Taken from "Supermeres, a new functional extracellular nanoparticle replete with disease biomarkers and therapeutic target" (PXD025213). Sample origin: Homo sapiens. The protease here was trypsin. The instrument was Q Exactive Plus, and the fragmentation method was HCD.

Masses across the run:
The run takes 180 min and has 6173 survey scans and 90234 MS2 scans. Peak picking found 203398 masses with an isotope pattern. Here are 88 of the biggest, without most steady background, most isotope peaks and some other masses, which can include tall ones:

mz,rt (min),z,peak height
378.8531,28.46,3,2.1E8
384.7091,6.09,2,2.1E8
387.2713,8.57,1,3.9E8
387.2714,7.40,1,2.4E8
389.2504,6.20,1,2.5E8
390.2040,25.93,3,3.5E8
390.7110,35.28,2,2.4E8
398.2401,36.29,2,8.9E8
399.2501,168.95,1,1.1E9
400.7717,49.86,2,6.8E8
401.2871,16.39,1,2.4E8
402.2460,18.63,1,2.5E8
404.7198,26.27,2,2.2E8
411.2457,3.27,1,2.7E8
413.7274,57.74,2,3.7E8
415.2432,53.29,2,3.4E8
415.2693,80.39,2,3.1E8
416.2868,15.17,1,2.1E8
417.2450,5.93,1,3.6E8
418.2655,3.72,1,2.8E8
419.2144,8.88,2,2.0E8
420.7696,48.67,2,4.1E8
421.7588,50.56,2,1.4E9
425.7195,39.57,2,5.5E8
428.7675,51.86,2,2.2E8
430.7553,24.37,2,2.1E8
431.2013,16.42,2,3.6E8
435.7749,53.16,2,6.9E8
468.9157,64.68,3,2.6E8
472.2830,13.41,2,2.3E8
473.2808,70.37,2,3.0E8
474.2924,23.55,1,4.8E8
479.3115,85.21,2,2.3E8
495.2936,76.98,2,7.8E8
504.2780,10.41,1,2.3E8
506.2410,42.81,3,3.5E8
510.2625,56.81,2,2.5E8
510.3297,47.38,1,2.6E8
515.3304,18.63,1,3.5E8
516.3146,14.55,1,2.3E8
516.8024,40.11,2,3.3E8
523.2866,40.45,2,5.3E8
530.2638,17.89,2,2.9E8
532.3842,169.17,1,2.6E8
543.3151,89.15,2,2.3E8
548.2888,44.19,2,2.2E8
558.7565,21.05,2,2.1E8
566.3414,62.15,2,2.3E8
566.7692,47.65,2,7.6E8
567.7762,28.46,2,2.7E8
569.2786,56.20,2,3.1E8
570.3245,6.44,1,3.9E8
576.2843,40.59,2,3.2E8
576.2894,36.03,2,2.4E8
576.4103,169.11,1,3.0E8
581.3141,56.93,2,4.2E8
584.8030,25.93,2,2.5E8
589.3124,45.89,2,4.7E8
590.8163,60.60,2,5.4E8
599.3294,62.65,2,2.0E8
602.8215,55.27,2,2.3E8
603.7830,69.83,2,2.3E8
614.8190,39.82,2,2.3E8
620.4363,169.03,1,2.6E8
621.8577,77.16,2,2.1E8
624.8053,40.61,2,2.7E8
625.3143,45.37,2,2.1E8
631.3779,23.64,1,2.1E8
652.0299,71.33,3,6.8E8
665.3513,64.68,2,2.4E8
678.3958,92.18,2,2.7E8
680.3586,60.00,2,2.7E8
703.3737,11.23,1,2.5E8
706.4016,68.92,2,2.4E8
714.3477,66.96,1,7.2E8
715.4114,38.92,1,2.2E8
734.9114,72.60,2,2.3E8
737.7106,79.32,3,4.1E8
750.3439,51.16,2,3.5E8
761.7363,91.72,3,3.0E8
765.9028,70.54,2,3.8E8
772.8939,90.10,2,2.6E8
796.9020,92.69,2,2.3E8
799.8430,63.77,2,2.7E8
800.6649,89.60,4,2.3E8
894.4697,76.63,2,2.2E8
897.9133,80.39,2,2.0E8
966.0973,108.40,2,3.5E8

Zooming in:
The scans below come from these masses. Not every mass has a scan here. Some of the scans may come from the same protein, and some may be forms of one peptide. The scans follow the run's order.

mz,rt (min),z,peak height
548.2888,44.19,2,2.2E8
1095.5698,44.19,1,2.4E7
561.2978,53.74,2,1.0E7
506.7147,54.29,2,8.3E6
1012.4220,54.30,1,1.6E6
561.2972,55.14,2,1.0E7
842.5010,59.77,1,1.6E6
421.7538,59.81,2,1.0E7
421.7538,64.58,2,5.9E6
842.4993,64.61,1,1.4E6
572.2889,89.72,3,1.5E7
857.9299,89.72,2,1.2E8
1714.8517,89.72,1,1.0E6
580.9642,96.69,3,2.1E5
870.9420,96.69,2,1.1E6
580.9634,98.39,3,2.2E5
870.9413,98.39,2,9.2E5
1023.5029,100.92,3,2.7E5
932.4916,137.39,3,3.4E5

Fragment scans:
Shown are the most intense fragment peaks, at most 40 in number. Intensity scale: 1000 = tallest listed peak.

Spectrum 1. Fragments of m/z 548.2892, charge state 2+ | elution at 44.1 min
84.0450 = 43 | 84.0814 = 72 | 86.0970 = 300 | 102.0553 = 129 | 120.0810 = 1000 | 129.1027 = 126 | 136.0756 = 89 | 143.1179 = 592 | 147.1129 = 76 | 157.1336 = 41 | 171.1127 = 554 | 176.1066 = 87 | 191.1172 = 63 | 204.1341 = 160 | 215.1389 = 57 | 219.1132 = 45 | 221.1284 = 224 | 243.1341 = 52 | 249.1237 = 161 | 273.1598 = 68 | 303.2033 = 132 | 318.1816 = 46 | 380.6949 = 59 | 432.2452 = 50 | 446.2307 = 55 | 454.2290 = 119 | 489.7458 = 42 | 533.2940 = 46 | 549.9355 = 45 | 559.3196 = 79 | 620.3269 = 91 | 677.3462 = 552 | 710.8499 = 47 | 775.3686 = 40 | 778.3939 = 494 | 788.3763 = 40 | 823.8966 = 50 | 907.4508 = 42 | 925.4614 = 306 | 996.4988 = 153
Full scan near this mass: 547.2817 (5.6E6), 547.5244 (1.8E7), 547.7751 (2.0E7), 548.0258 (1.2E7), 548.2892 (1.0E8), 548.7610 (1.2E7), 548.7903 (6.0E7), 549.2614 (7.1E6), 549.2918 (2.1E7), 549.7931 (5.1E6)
Best candidate: VAFTGSTEVGK
ID confidence: 0.99
Close rivals: none in contention
From: Aldehyde dehydrogenase 1A1 (ALDH1A1, P00352)
Annotated peaks:
- immonium E-H2O, 84.0450
- immonium K-NH3, 84.0814
- immonium E, 102.0553
- immonium F, 120.0810
- y1-H2O, 129.1027
- a2, 143.1179
- y1, 147.1129
- b2, 171.1127
- internal AF-CO, 191.1172
- y2, 204.1341
- internal AF, 219.1132
- internal FT-CO, 221.1284
- internal FT, 249.1237
- y3, 303.2033
- b3, 318.1816
- y8-H2O++, 380.6949
- y4, 432.2452
- y9-H2O++, 454.2290
- y10-H2O++, 489.7458
- y5, 533.2940
- y6, 620.3269
- y7, 677.3462
- b8-H2O, 775.3686
- y8, 778.3939
- y9-H2O, 907.4508
- y9, 925.4614
- y10, 996.4988

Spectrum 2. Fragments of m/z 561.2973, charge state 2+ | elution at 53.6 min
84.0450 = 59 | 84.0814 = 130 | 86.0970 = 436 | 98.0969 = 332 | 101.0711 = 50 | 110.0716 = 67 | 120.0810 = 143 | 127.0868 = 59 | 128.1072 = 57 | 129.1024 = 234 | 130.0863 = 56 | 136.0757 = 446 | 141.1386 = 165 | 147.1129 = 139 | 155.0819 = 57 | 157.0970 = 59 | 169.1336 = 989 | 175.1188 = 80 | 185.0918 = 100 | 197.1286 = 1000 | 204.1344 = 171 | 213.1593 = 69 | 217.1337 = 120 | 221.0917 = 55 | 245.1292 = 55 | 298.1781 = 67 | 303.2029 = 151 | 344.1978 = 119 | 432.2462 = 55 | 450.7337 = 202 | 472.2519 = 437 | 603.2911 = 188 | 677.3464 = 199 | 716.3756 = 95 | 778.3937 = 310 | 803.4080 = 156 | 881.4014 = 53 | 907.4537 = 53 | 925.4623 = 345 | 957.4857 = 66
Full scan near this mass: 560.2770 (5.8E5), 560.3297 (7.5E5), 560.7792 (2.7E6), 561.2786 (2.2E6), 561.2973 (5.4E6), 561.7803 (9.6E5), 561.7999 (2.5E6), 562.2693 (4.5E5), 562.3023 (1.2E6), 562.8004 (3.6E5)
Against scan 1, the neutral mass is about 26.02 Da heavier. The peaks in common include that scan's y1, y2, y3, y4, y7, y8 and y9. Moved by the same mass: scan 1's b2 to 197.1286, b3 to 344.1978.
Best candidate: [Delta:H(2)C(2)]-VAFTGSTEVGK
ID confidence: 0.80
Close rivals: none in contention
From: Aldehyde dehydrogenase 1A1 (ALDH1A1, P00352), if the peptide is right
Annotated peaks:
- immonium E-H2O, 84.0450
- immonium K-NH3, 84.0814
- a1, 98.0969
- immonium F, 120.0810
- y1-H2O, 129.1024
- y1-NH3, 130.0863
- y1, 147.1129
- internal VG, 157.0970
- a2, 169.1336
- b2, 197.1286
- y2, 204.1344
- y3, 303.2029
- b3, 344.1978
- y4, 432.2462
- y7, 677.3464
- y8, 778.3937
- y9-H2O, 907.4537
- y9, 925.4623

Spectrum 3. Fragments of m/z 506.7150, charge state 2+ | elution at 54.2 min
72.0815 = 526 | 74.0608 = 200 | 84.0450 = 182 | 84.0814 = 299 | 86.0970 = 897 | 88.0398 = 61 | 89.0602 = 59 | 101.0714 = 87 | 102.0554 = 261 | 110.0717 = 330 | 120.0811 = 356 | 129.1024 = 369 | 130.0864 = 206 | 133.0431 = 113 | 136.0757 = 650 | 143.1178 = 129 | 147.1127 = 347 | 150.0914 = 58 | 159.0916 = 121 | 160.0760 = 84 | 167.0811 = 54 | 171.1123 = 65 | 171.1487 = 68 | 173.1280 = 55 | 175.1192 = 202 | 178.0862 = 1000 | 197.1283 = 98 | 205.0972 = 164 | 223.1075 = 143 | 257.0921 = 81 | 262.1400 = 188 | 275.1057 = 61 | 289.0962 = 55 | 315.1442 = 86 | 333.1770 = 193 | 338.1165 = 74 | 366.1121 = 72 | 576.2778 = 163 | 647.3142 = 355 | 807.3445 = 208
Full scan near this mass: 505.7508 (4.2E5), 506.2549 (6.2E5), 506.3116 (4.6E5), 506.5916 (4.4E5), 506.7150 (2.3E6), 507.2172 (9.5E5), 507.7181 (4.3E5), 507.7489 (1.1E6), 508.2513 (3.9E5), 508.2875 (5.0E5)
Best candidate: [Acetyl]-YC[Carbamidomethyl]AGWADK
ID confidence: 0.90
Close rivals: none in contention
From: Aldehyde dehydrogenase 1A1 (ALDH1A1, P00352)
Annotated peaks:
- immonium K-NH3, 84.0814
- immonium D, 88.0398
- y1-H2O, 129.1024
- y1-NH3, 130.0864
- immonium C(cam), 133.0431
- immonium Y, 136.0757
- y1, 147.1127
- immonium W, 159.0916
- a1, 178.0862
- y2, 262.1400
- internal C[Carbamidomethyl]AG, 289.0962
- internal AGW, 315.1442
- y3, 333.1770
- a2, 338.1165
- b2, 366.1121
- y5, 576.2778
- y6, 647.3142
- y7, 807.3445

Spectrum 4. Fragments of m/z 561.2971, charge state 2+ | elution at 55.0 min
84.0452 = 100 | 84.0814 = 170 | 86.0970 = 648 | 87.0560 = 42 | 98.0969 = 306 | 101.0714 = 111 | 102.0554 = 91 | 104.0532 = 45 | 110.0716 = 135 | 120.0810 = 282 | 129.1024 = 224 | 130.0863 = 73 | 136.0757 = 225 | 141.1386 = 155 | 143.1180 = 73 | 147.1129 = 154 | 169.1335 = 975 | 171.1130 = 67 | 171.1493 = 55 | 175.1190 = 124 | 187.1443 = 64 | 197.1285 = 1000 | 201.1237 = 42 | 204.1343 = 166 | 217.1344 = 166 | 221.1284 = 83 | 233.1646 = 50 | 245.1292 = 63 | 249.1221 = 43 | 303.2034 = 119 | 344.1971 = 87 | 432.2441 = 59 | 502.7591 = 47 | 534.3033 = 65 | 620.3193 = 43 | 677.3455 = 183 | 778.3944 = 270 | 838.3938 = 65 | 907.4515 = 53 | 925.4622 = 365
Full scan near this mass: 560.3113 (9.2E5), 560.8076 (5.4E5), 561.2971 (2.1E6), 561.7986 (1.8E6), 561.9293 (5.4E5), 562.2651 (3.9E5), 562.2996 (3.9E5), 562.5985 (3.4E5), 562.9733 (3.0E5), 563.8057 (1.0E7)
Relative to scan 1, this peptide measures about 26.02 Da heavier. Recurring here: that scan's y1, y2, y3, y4, y6, y7, y8 and y9. Moved by the same mass: that scan's b2 to 197.1285, b3 to 344.1971.
Best candidate: [Delta:H(2)C(2)]-VAFTGSTEVGK
ID confidence: 0.75
Close rivals: none in contention
From: Aldehyde dehydrogenase 1A1 (ALDH1A1, P00352), if the peptide is right
Annotated peaks:
- immonium E-H2O, 84.0452
- immonium K-NH3, 84.0814
- a1, 98.0969
- immonium E, 102.0554
- immonium F, 120.0810
- y1-H2O, 129.1024
- y1-NH3, 130.0863
- y1, 147.1129
- a2, 169.1335
- b2, 197.1285
- y2, 204.1343
- internal FT-CO, 221.1284
- internal FT, 249.1221
- y3, 303.2034
- b3, 344.1971
- y4, 432.2441
- y6, 620.3193
- y7, 677.3455
- y8, 778.3944
- y9-H2O, 907.4515
- y9, 925.4622

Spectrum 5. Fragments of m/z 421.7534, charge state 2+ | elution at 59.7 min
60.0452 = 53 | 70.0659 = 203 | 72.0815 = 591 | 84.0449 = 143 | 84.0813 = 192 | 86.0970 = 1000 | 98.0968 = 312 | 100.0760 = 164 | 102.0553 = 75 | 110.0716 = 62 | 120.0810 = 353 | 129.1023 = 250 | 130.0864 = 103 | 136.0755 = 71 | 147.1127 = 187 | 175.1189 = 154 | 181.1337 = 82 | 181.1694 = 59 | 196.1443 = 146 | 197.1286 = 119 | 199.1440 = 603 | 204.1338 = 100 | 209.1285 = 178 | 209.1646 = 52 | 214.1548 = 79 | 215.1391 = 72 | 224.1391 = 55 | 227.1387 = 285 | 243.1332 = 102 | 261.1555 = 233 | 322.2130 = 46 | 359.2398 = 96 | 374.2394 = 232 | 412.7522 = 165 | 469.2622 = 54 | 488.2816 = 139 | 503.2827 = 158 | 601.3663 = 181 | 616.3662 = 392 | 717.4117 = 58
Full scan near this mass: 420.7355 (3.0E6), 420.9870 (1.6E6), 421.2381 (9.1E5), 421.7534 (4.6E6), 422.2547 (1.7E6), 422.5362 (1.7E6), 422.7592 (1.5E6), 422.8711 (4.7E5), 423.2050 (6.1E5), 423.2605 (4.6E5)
Best candidate: [Delta:H(2)C(2)]-VTLELGGK
ID confidence: 0.85
Close rivals: none in contention
From: Aldehyde dehydrogenase 1A1 (ALDH1A1, P00352) (or a close relative)
Annotated peaks:
- immonium V, 72.0815
- immonium E-H2O, 84.0449
- immonium K-NH3, 84.0813
- immonium L/I, 86.0970
- a1, 98.0968
- immonium E, 102.0553
- y1-H2O, 129.1023
- y1-NH3, 130.0864
- y1, 147.1127
- internal TL-H2O, 197.1286
- a2, 199.1440
- y2, 204.1338
- b2-H2O, 209.1285
- internal TL, 215.1391
- b2, 227.1387
- internal LE, 243.1332
- y3, 261.1555
- b3-H2O, 322.2130
- y4, 374.2394
- b4, 469.2622
- y5, 503.2827
- y6, 616.3662
- y7, 717.4117

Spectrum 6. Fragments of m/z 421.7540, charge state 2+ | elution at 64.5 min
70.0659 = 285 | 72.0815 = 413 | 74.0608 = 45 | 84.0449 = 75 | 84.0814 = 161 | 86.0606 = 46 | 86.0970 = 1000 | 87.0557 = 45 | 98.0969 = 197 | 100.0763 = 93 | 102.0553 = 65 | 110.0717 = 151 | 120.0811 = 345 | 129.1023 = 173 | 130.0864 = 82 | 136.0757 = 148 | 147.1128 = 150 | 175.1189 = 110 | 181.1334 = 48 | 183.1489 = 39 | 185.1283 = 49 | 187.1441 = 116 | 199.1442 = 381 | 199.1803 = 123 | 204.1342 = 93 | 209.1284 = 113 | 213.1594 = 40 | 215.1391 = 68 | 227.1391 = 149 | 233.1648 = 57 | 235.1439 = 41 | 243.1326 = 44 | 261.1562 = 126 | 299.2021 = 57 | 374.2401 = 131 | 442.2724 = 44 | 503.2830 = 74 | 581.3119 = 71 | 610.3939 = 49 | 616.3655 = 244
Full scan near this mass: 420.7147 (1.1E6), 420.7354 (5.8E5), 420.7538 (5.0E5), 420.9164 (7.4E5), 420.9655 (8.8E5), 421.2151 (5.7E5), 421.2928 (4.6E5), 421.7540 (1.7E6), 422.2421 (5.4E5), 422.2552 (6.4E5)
The same precursor as scan 5, but 5 min later. Recurring here: scan 5's b2, y1, y2, y3, y4, y5 and y6.
Best candidate: [Delta:H(2)C(2)]-VTLELGGK
ID confidence: 0.85
Close rivals: none in contention
From: Aldehyde dehydrogenase 1A1 (ALDH1A1, P00352) (or a close relative)
Annotated peaks:
- immonium V, 72.0815
- immonium T, 74.0608
- immonium E-H2O, 84.0449
- immonium K-NH3, 84.0814
- immonium L/I, 86.0970
- a1, 98.0969
- immonium E, 102.0553
- y1-H2O, 129.1023
- y1-NH3, 130.0864
- y1, 147.1128
- internal TL-CO, 187.1441
- a2, 199.1442
- y2, 204.1342
- b2-H2O, 209.1284
- internal TL, 215.1391
- b2, 227.1391
- internal LE, 243.1326
- y3, 261.1562
- y4, 374.2401
- y5, 503.2830
- y6, 616.3655

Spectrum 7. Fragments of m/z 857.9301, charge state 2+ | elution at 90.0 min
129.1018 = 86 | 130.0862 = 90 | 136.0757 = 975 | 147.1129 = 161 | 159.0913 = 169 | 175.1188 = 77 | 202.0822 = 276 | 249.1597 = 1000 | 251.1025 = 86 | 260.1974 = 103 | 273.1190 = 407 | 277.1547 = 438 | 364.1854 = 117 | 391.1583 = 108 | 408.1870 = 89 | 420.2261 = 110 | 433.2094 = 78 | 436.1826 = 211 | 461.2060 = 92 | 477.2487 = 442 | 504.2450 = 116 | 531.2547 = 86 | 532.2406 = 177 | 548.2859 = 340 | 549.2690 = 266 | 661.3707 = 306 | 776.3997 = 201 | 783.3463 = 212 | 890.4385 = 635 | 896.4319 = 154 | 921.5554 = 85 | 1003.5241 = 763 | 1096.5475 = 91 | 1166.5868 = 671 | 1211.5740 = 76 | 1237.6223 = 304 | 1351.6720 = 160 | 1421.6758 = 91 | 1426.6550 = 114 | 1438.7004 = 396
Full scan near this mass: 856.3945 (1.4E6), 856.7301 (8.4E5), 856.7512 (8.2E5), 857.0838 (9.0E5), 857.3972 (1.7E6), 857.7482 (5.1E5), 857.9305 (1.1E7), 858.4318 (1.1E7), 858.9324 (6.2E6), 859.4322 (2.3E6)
Best candidate: LYSNAYLNDLAGC[Carbamidomethyl]IK
ID confidence: 0.99
Close rivals: none in contention
From: Aldehyde dehydrogenase 1A1 (ALDH1A1, P00352)
Annotated peaks:
- y1-H2O, 129.1018
- y1-NH3, 130.0862
- immonium Y, 136.0757
- y1, 147.1129
- internal SN, 202.0822
- a2, 249.1597
- internal YS, 251.1025
- y2, 260.1974
- internal SNA, 273.1190
- b2, 277.1547
- b3, 364.1854
- y3, 420.2261
- internal YSNA, 436.1826
- b4-NH3, 461.2060
- y4, 477.2487
- b5-H2O, 531.2547
- b5-NH3, 532.2406
- y5, 548.2859
- b5, 549.2690
- y6, 661.3707
- y7, 776.3997
- y8, 890.4385
- y9, 1003.5241
- y10, 1166.5868
- y11, 1237.6223
- y12, 1351.6720
- y13-NH3, 1421.6758
- y13, 1438.7004
Further peaks fit a co-eluting peptide: WTSQDSLLGMEFSGR (2+), giving y1 175.1188, y7 783.3463, y8 896.4319, y10 1096.5475, y11 1211.5740, y13 1426.6550

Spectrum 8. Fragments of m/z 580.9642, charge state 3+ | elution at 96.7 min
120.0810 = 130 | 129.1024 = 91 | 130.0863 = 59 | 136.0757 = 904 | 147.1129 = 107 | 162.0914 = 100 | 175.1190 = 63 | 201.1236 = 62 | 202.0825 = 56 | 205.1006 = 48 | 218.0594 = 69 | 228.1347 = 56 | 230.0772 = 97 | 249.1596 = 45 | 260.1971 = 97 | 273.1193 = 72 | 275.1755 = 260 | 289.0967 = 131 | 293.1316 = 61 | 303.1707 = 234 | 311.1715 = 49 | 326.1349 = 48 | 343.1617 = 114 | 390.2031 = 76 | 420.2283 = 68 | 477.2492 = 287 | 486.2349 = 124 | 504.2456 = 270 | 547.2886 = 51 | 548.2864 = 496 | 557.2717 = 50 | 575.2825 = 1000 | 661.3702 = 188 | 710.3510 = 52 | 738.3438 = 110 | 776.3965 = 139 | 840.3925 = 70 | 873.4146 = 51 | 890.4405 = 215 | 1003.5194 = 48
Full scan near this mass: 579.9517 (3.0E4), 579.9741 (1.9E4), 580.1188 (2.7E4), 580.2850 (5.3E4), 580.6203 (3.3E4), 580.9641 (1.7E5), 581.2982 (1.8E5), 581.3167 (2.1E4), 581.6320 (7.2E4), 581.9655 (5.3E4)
Against scan 7, this peptide measures about 26.03 Da heavier. Recurring here: that scan's y2, y3, y4, y5, y6, y7, y8 and y9. Shifted by that mass: that scan's b3 to 390.2031, b5 to 575.2825.
Best candidate: [Delta:H(2)C(2)]-LYSNAYLNDLAGC[Carbamidomethyl]IK
ID confidence: 0.90
Close rivals: none in contention
From: Aldehyde dehydrogenase 1A1 (ALDH1A1, P00352)
Annotated peaks:
- y1-H2O, 129.1024
- y1-NH3, 130.0863
- immonium Y, 136.0757
- y1, 147.1129
- internal SN, 202.0825
- internal GC[Carbamidomethyl], 218.0594
- internal LN, 228.1347
- internal ND, 230.0772
- y2, 260.1971
- internal SNA, 273.1193
- a2, 275.1755
- internal AGC[Carbamidomethyl], 289.0967
- b2, 303.1707
- internal LND, 343.1617
- b3, 390.2031
- y3, 420.2283
- y4, 477.2492
- b4-H2O, 486.2349
- b4, 504.2456
- a5, 547.2886
- y5, 548.2864
- b5-H2O, 557.2717
- b5, 575.2825
- y6, 661.3702
- a6, 710.3510
- b6, 738.3438
- y7, 776.3965
- y8-NH3, 873.4146
- y8, 890.4405
- y9, 1003.5194

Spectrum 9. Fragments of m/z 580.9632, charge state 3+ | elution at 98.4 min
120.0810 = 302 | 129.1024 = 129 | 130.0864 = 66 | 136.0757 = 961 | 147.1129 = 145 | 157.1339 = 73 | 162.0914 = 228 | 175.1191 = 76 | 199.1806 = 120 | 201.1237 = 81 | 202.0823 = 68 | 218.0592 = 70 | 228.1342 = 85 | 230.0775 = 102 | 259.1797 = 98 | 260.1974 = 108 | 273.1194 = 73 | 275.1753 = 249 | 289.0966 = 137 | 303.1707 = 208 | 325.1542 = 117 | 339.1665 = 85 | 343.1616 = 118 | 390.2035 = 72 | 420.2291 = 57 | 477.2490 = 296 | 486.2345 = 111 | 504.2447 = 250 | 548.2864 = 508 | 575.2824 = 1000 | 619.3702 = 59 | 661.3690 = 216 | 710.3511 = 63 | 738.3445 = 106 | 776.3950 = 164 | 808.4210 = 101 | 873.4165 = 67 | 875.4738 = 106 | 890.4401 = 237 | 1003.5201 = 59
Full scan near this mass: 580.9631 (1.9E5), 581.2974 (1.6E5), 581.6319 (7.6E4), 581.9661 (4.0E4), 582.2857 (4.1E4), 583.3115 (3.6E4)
Same precursor as scan 8, but 2 min later. Recurring here: that scan's y2, y3, y4, y5, y6, y7, y8 and y9.
Best candidate: [Delta:H(2)C(2)]-LYSNAYLNDLAGC[Carbamidomethyl]IK
ID confidence: 0.90
Close rivals: none in contention
From: Aldehyde dehydrogenase 1A1 (ALDH1A1, P00352)
Annotated peaks:
- y1-H2O, 129.1024
- y1-NH3, 130.0864
- immonium Y, 136.0757
- y1, 147.1129
- internal SN, 202.0823
- internal GC[Carbamidomethyl], 218.0592
- internal LN, 228.1342
- internal ND, 230.0775
- y2, 260.1974
- internal SNA, 273.1194
- a2, 275.1753
- internal AGC[Carbamidomethyl], 289.0966
- b2, 303.1707
- internal LND, 343.1616
- b3, 390.2035
- y3, 420.2291
- y4, 477.2490
- b4-H2O, 486.2345
- b4, 504.2447
- y5, 548.2864
- b5, 575.2824
- y6, 661.3690
- a6, 710.3511
- b6, 738.3445
- y7, 776.3950
- y8-NH3, 873.4165
- y8, 890.4401
- y9, 1003.5201

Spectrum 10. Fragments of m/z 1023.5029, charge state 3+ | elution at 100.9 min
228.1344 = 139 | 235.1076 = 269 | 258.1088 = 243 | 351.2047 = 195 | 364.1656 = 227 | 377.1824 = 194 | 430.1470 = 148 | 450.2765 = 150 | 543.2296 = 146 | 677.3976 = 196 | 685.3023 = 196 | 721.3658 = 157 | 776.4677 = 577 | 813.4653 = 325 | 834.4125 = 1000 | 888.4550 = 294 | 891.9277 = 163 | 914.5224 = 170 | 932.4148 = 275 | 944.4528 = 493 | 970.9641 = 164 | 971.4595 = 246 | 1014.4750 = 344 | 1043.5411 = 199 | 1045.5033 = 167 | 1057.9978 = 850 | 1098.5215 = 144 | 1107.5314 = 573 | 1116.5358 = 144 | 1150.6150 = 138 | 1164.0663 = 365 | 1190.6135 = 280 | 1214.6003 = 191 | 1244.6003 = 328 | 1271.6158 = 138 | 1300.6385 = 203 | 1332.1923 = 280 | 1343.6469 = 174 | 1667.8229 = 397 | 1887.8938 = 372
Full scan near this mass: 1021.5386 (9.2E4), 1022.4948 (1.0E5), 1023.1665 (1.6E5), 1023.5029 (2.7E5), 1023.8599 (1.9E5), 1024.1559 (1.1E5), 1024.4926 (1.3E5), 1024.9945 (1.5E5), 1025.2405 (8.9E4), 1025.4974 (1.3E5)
Best candidate: EAGFPPGVVNIVPGYGPTAGAAISSHMDIDK at M+1
ID confidence: 0.75
Close rivals: EAGFPPGVVN[Deamidated]IVPGYGPTAGAAISSHMDIDK - 0.05
Either deamidation, or the instrument picked a heavier isotope.
From: Aldehyde dehydrogenase 1A1 (ALDH1A1, P00352), if the peptide is right
Annotated peaks (top candidate):
- b3, 258.1088
- internal PPGV, 351.2047
- y8, 932.4148
- y19++, 944.4528
- y9, 1045.5033
- y10-H2O, 1098.5215
- y22++, 1107.5314
- y10, 1116.5358
- y12, 1244.6003
- y27++, 1332.1923
- y19, 1887.8938

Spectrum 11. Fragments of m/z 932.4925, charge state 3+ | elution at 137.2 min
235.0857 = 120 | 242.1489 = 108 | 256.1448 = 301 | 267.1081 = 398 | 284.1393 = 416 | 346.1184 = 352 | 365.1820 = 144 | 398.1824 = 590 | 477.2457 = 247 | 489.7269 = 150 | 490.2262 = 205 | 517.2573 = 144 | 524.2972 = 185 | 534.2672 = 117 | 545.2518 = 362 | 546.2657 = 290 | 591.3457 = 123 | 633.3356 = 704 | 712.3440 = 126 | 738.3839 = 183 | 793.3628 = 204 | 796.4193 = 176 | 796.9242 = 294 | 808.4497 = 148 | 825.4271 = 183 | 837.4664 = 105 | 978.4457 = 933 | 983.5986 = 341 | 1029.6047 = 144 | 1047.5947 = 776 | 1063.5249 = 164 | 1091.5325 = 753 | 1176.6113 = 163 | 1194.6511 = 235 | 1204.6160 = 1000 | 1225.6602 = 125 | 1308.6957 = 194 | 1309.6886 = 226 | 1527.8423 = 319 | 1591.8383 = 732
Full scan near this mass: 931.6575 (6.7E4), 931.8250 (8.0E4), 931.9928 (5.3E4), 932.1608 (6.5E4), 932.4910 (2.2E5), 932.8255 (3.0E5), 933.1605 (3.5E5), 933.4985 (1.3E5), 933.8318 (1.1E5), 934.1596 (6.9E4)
Best candidate: HEPIGVC[Carbamidomethyl]GQIIPWNFPLVM[Oxidation]LIW[Dioxidation]K
ID confidence: 0.90
Close rivals: none in contention
From: Aldehyde dehydrogenase 1A1 (ALDH1A1, P00352)
Annotated peaks:
- internal QI, 242.1489
- internal PW-CO, 256.1448
- b2, 267.1081
- internal PW, 284.1393
- internal C[Carbamidomethyl]GQ, 346.1184
- y2, 365.1820
- internal PWN, 398.1824
- b4, 477.2457
- b9++, 489.7269
- y8++, 524.2972
- b5, 534.2672
- internal PWNF, 545.2518
- b10++, 546.2657
- y4, 591.3457
- b6, 633.3356
- y5, 738.3839
- b7, 793.3628
- y12++, 796.4193
- y12++ isotope, 796.9242
- y6, 837.4664
- b9, 978.4457
- y8-CH4SO, 983.5986
- y8, 1047.5947
- b10, 1091.5325
- a11, 1176.6113
- y9, 1194.6511
- b11, 1204.6160
- y10, 1308.6957
- y10 isotope, 1309.6886
- y12-CH4SO, 1527.8423
- y12, 1591.8383

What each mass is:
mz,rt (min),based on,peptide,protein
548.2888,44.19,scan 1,VAFTGSTEVGK,ALDH1A1
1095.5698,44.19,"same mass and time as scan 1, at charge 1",VAFTGSTEVGK,ALDH1A1
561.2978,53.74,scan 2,[Delta:H(2)C(2)]-VAFTGSTEVGK (uncertain),"ALDH1A1, if the peptide is right"
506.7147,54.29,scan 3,[Acetyl]-YC[Carbamidomethyl]AGWADK,ALDH1A1
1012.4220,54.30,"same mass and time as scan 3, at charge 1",[Acetyl]-YC[Carbamidomethyl]AGWADK,ALDH1A1
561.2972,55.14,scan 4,[Delta:H(2)C(2)]-VAFTGSTEVGK (uncertain),"ALDH1A1, if the peptide is right"
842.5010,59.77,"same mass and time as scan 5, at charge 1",[Delta:H(2)C(2)]-VTLELGGK,ALDH1A1 (or a close relative)
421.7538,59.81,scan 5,[Delta:H(2)C(2)]-VTLELGGK,ALDH1A1 (or a close relative)
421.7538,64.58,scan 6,[Delta:H(2)C(2)]-VTLELGGK,ALDH1A1 (or a close relative)
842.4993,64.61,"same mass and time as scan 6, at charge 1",[Delta:H(2)C(2)]-VTLELGGK,ALDH1A1 (or a close relative)
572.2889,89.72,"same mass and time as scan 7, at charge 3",LYSNAYLNDLAGC[Carbamidomethyl]IK,ALDH1A1
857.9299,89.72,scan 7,LYSNAYLNDLAGC[Carbamidomethyl]IK,ALDH1A1
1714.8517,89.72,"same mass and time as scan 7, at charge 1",LYSNAYLNDLAGC[Carbamidomethyl]IK,ALDH1A1
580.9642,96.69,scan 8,[Delta:H(2)C(2)]-LYSNAYLNDLAGC[Carbamidomethyl]IK,ALDH1A1
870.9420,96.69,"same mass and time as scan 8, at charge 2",[Delta:H(2)C(2)]-LYSNAYLNDLAGC[Carbamidomethyl]IK,ALDH1A1
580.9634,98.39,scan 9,[Delta:H(2)C(2)]-LYSNAYLNDLAGC[Carbamidomethyl]IK,ALDH1A1
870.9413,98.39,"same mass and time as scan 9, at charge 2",[Delta:H(2)C(2)]-LYSNAYLNDLAGC[Carbamidomethyl]IK,ALDH1A1
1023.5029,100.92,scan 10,EAGFPPGVVNIVPGYGPTAGAAISSHMDIDK at M+1 (uncertain),"ALDH1A1, if the peptide is right"
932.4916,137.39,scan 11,HEPIGVC[Carbamidomethyl]GQIIPWNFPLVM[Oxidation]LIW[Dioxidation]K,ALDH1A1

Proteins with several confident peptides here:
- Scans 1, 3, 5, 6, 7, 8, 9 and 11: 5 peptides of Aldehyde dehydrogenase 1A1 (ALDH1A1, P00352). These scans cover residues 114-128, 132-139, 157-179, 242-252 and 266-273 of its 501 residues. 1 of the peptides could also come from a close relative. Scans 2, 4 and 10 may belong here too.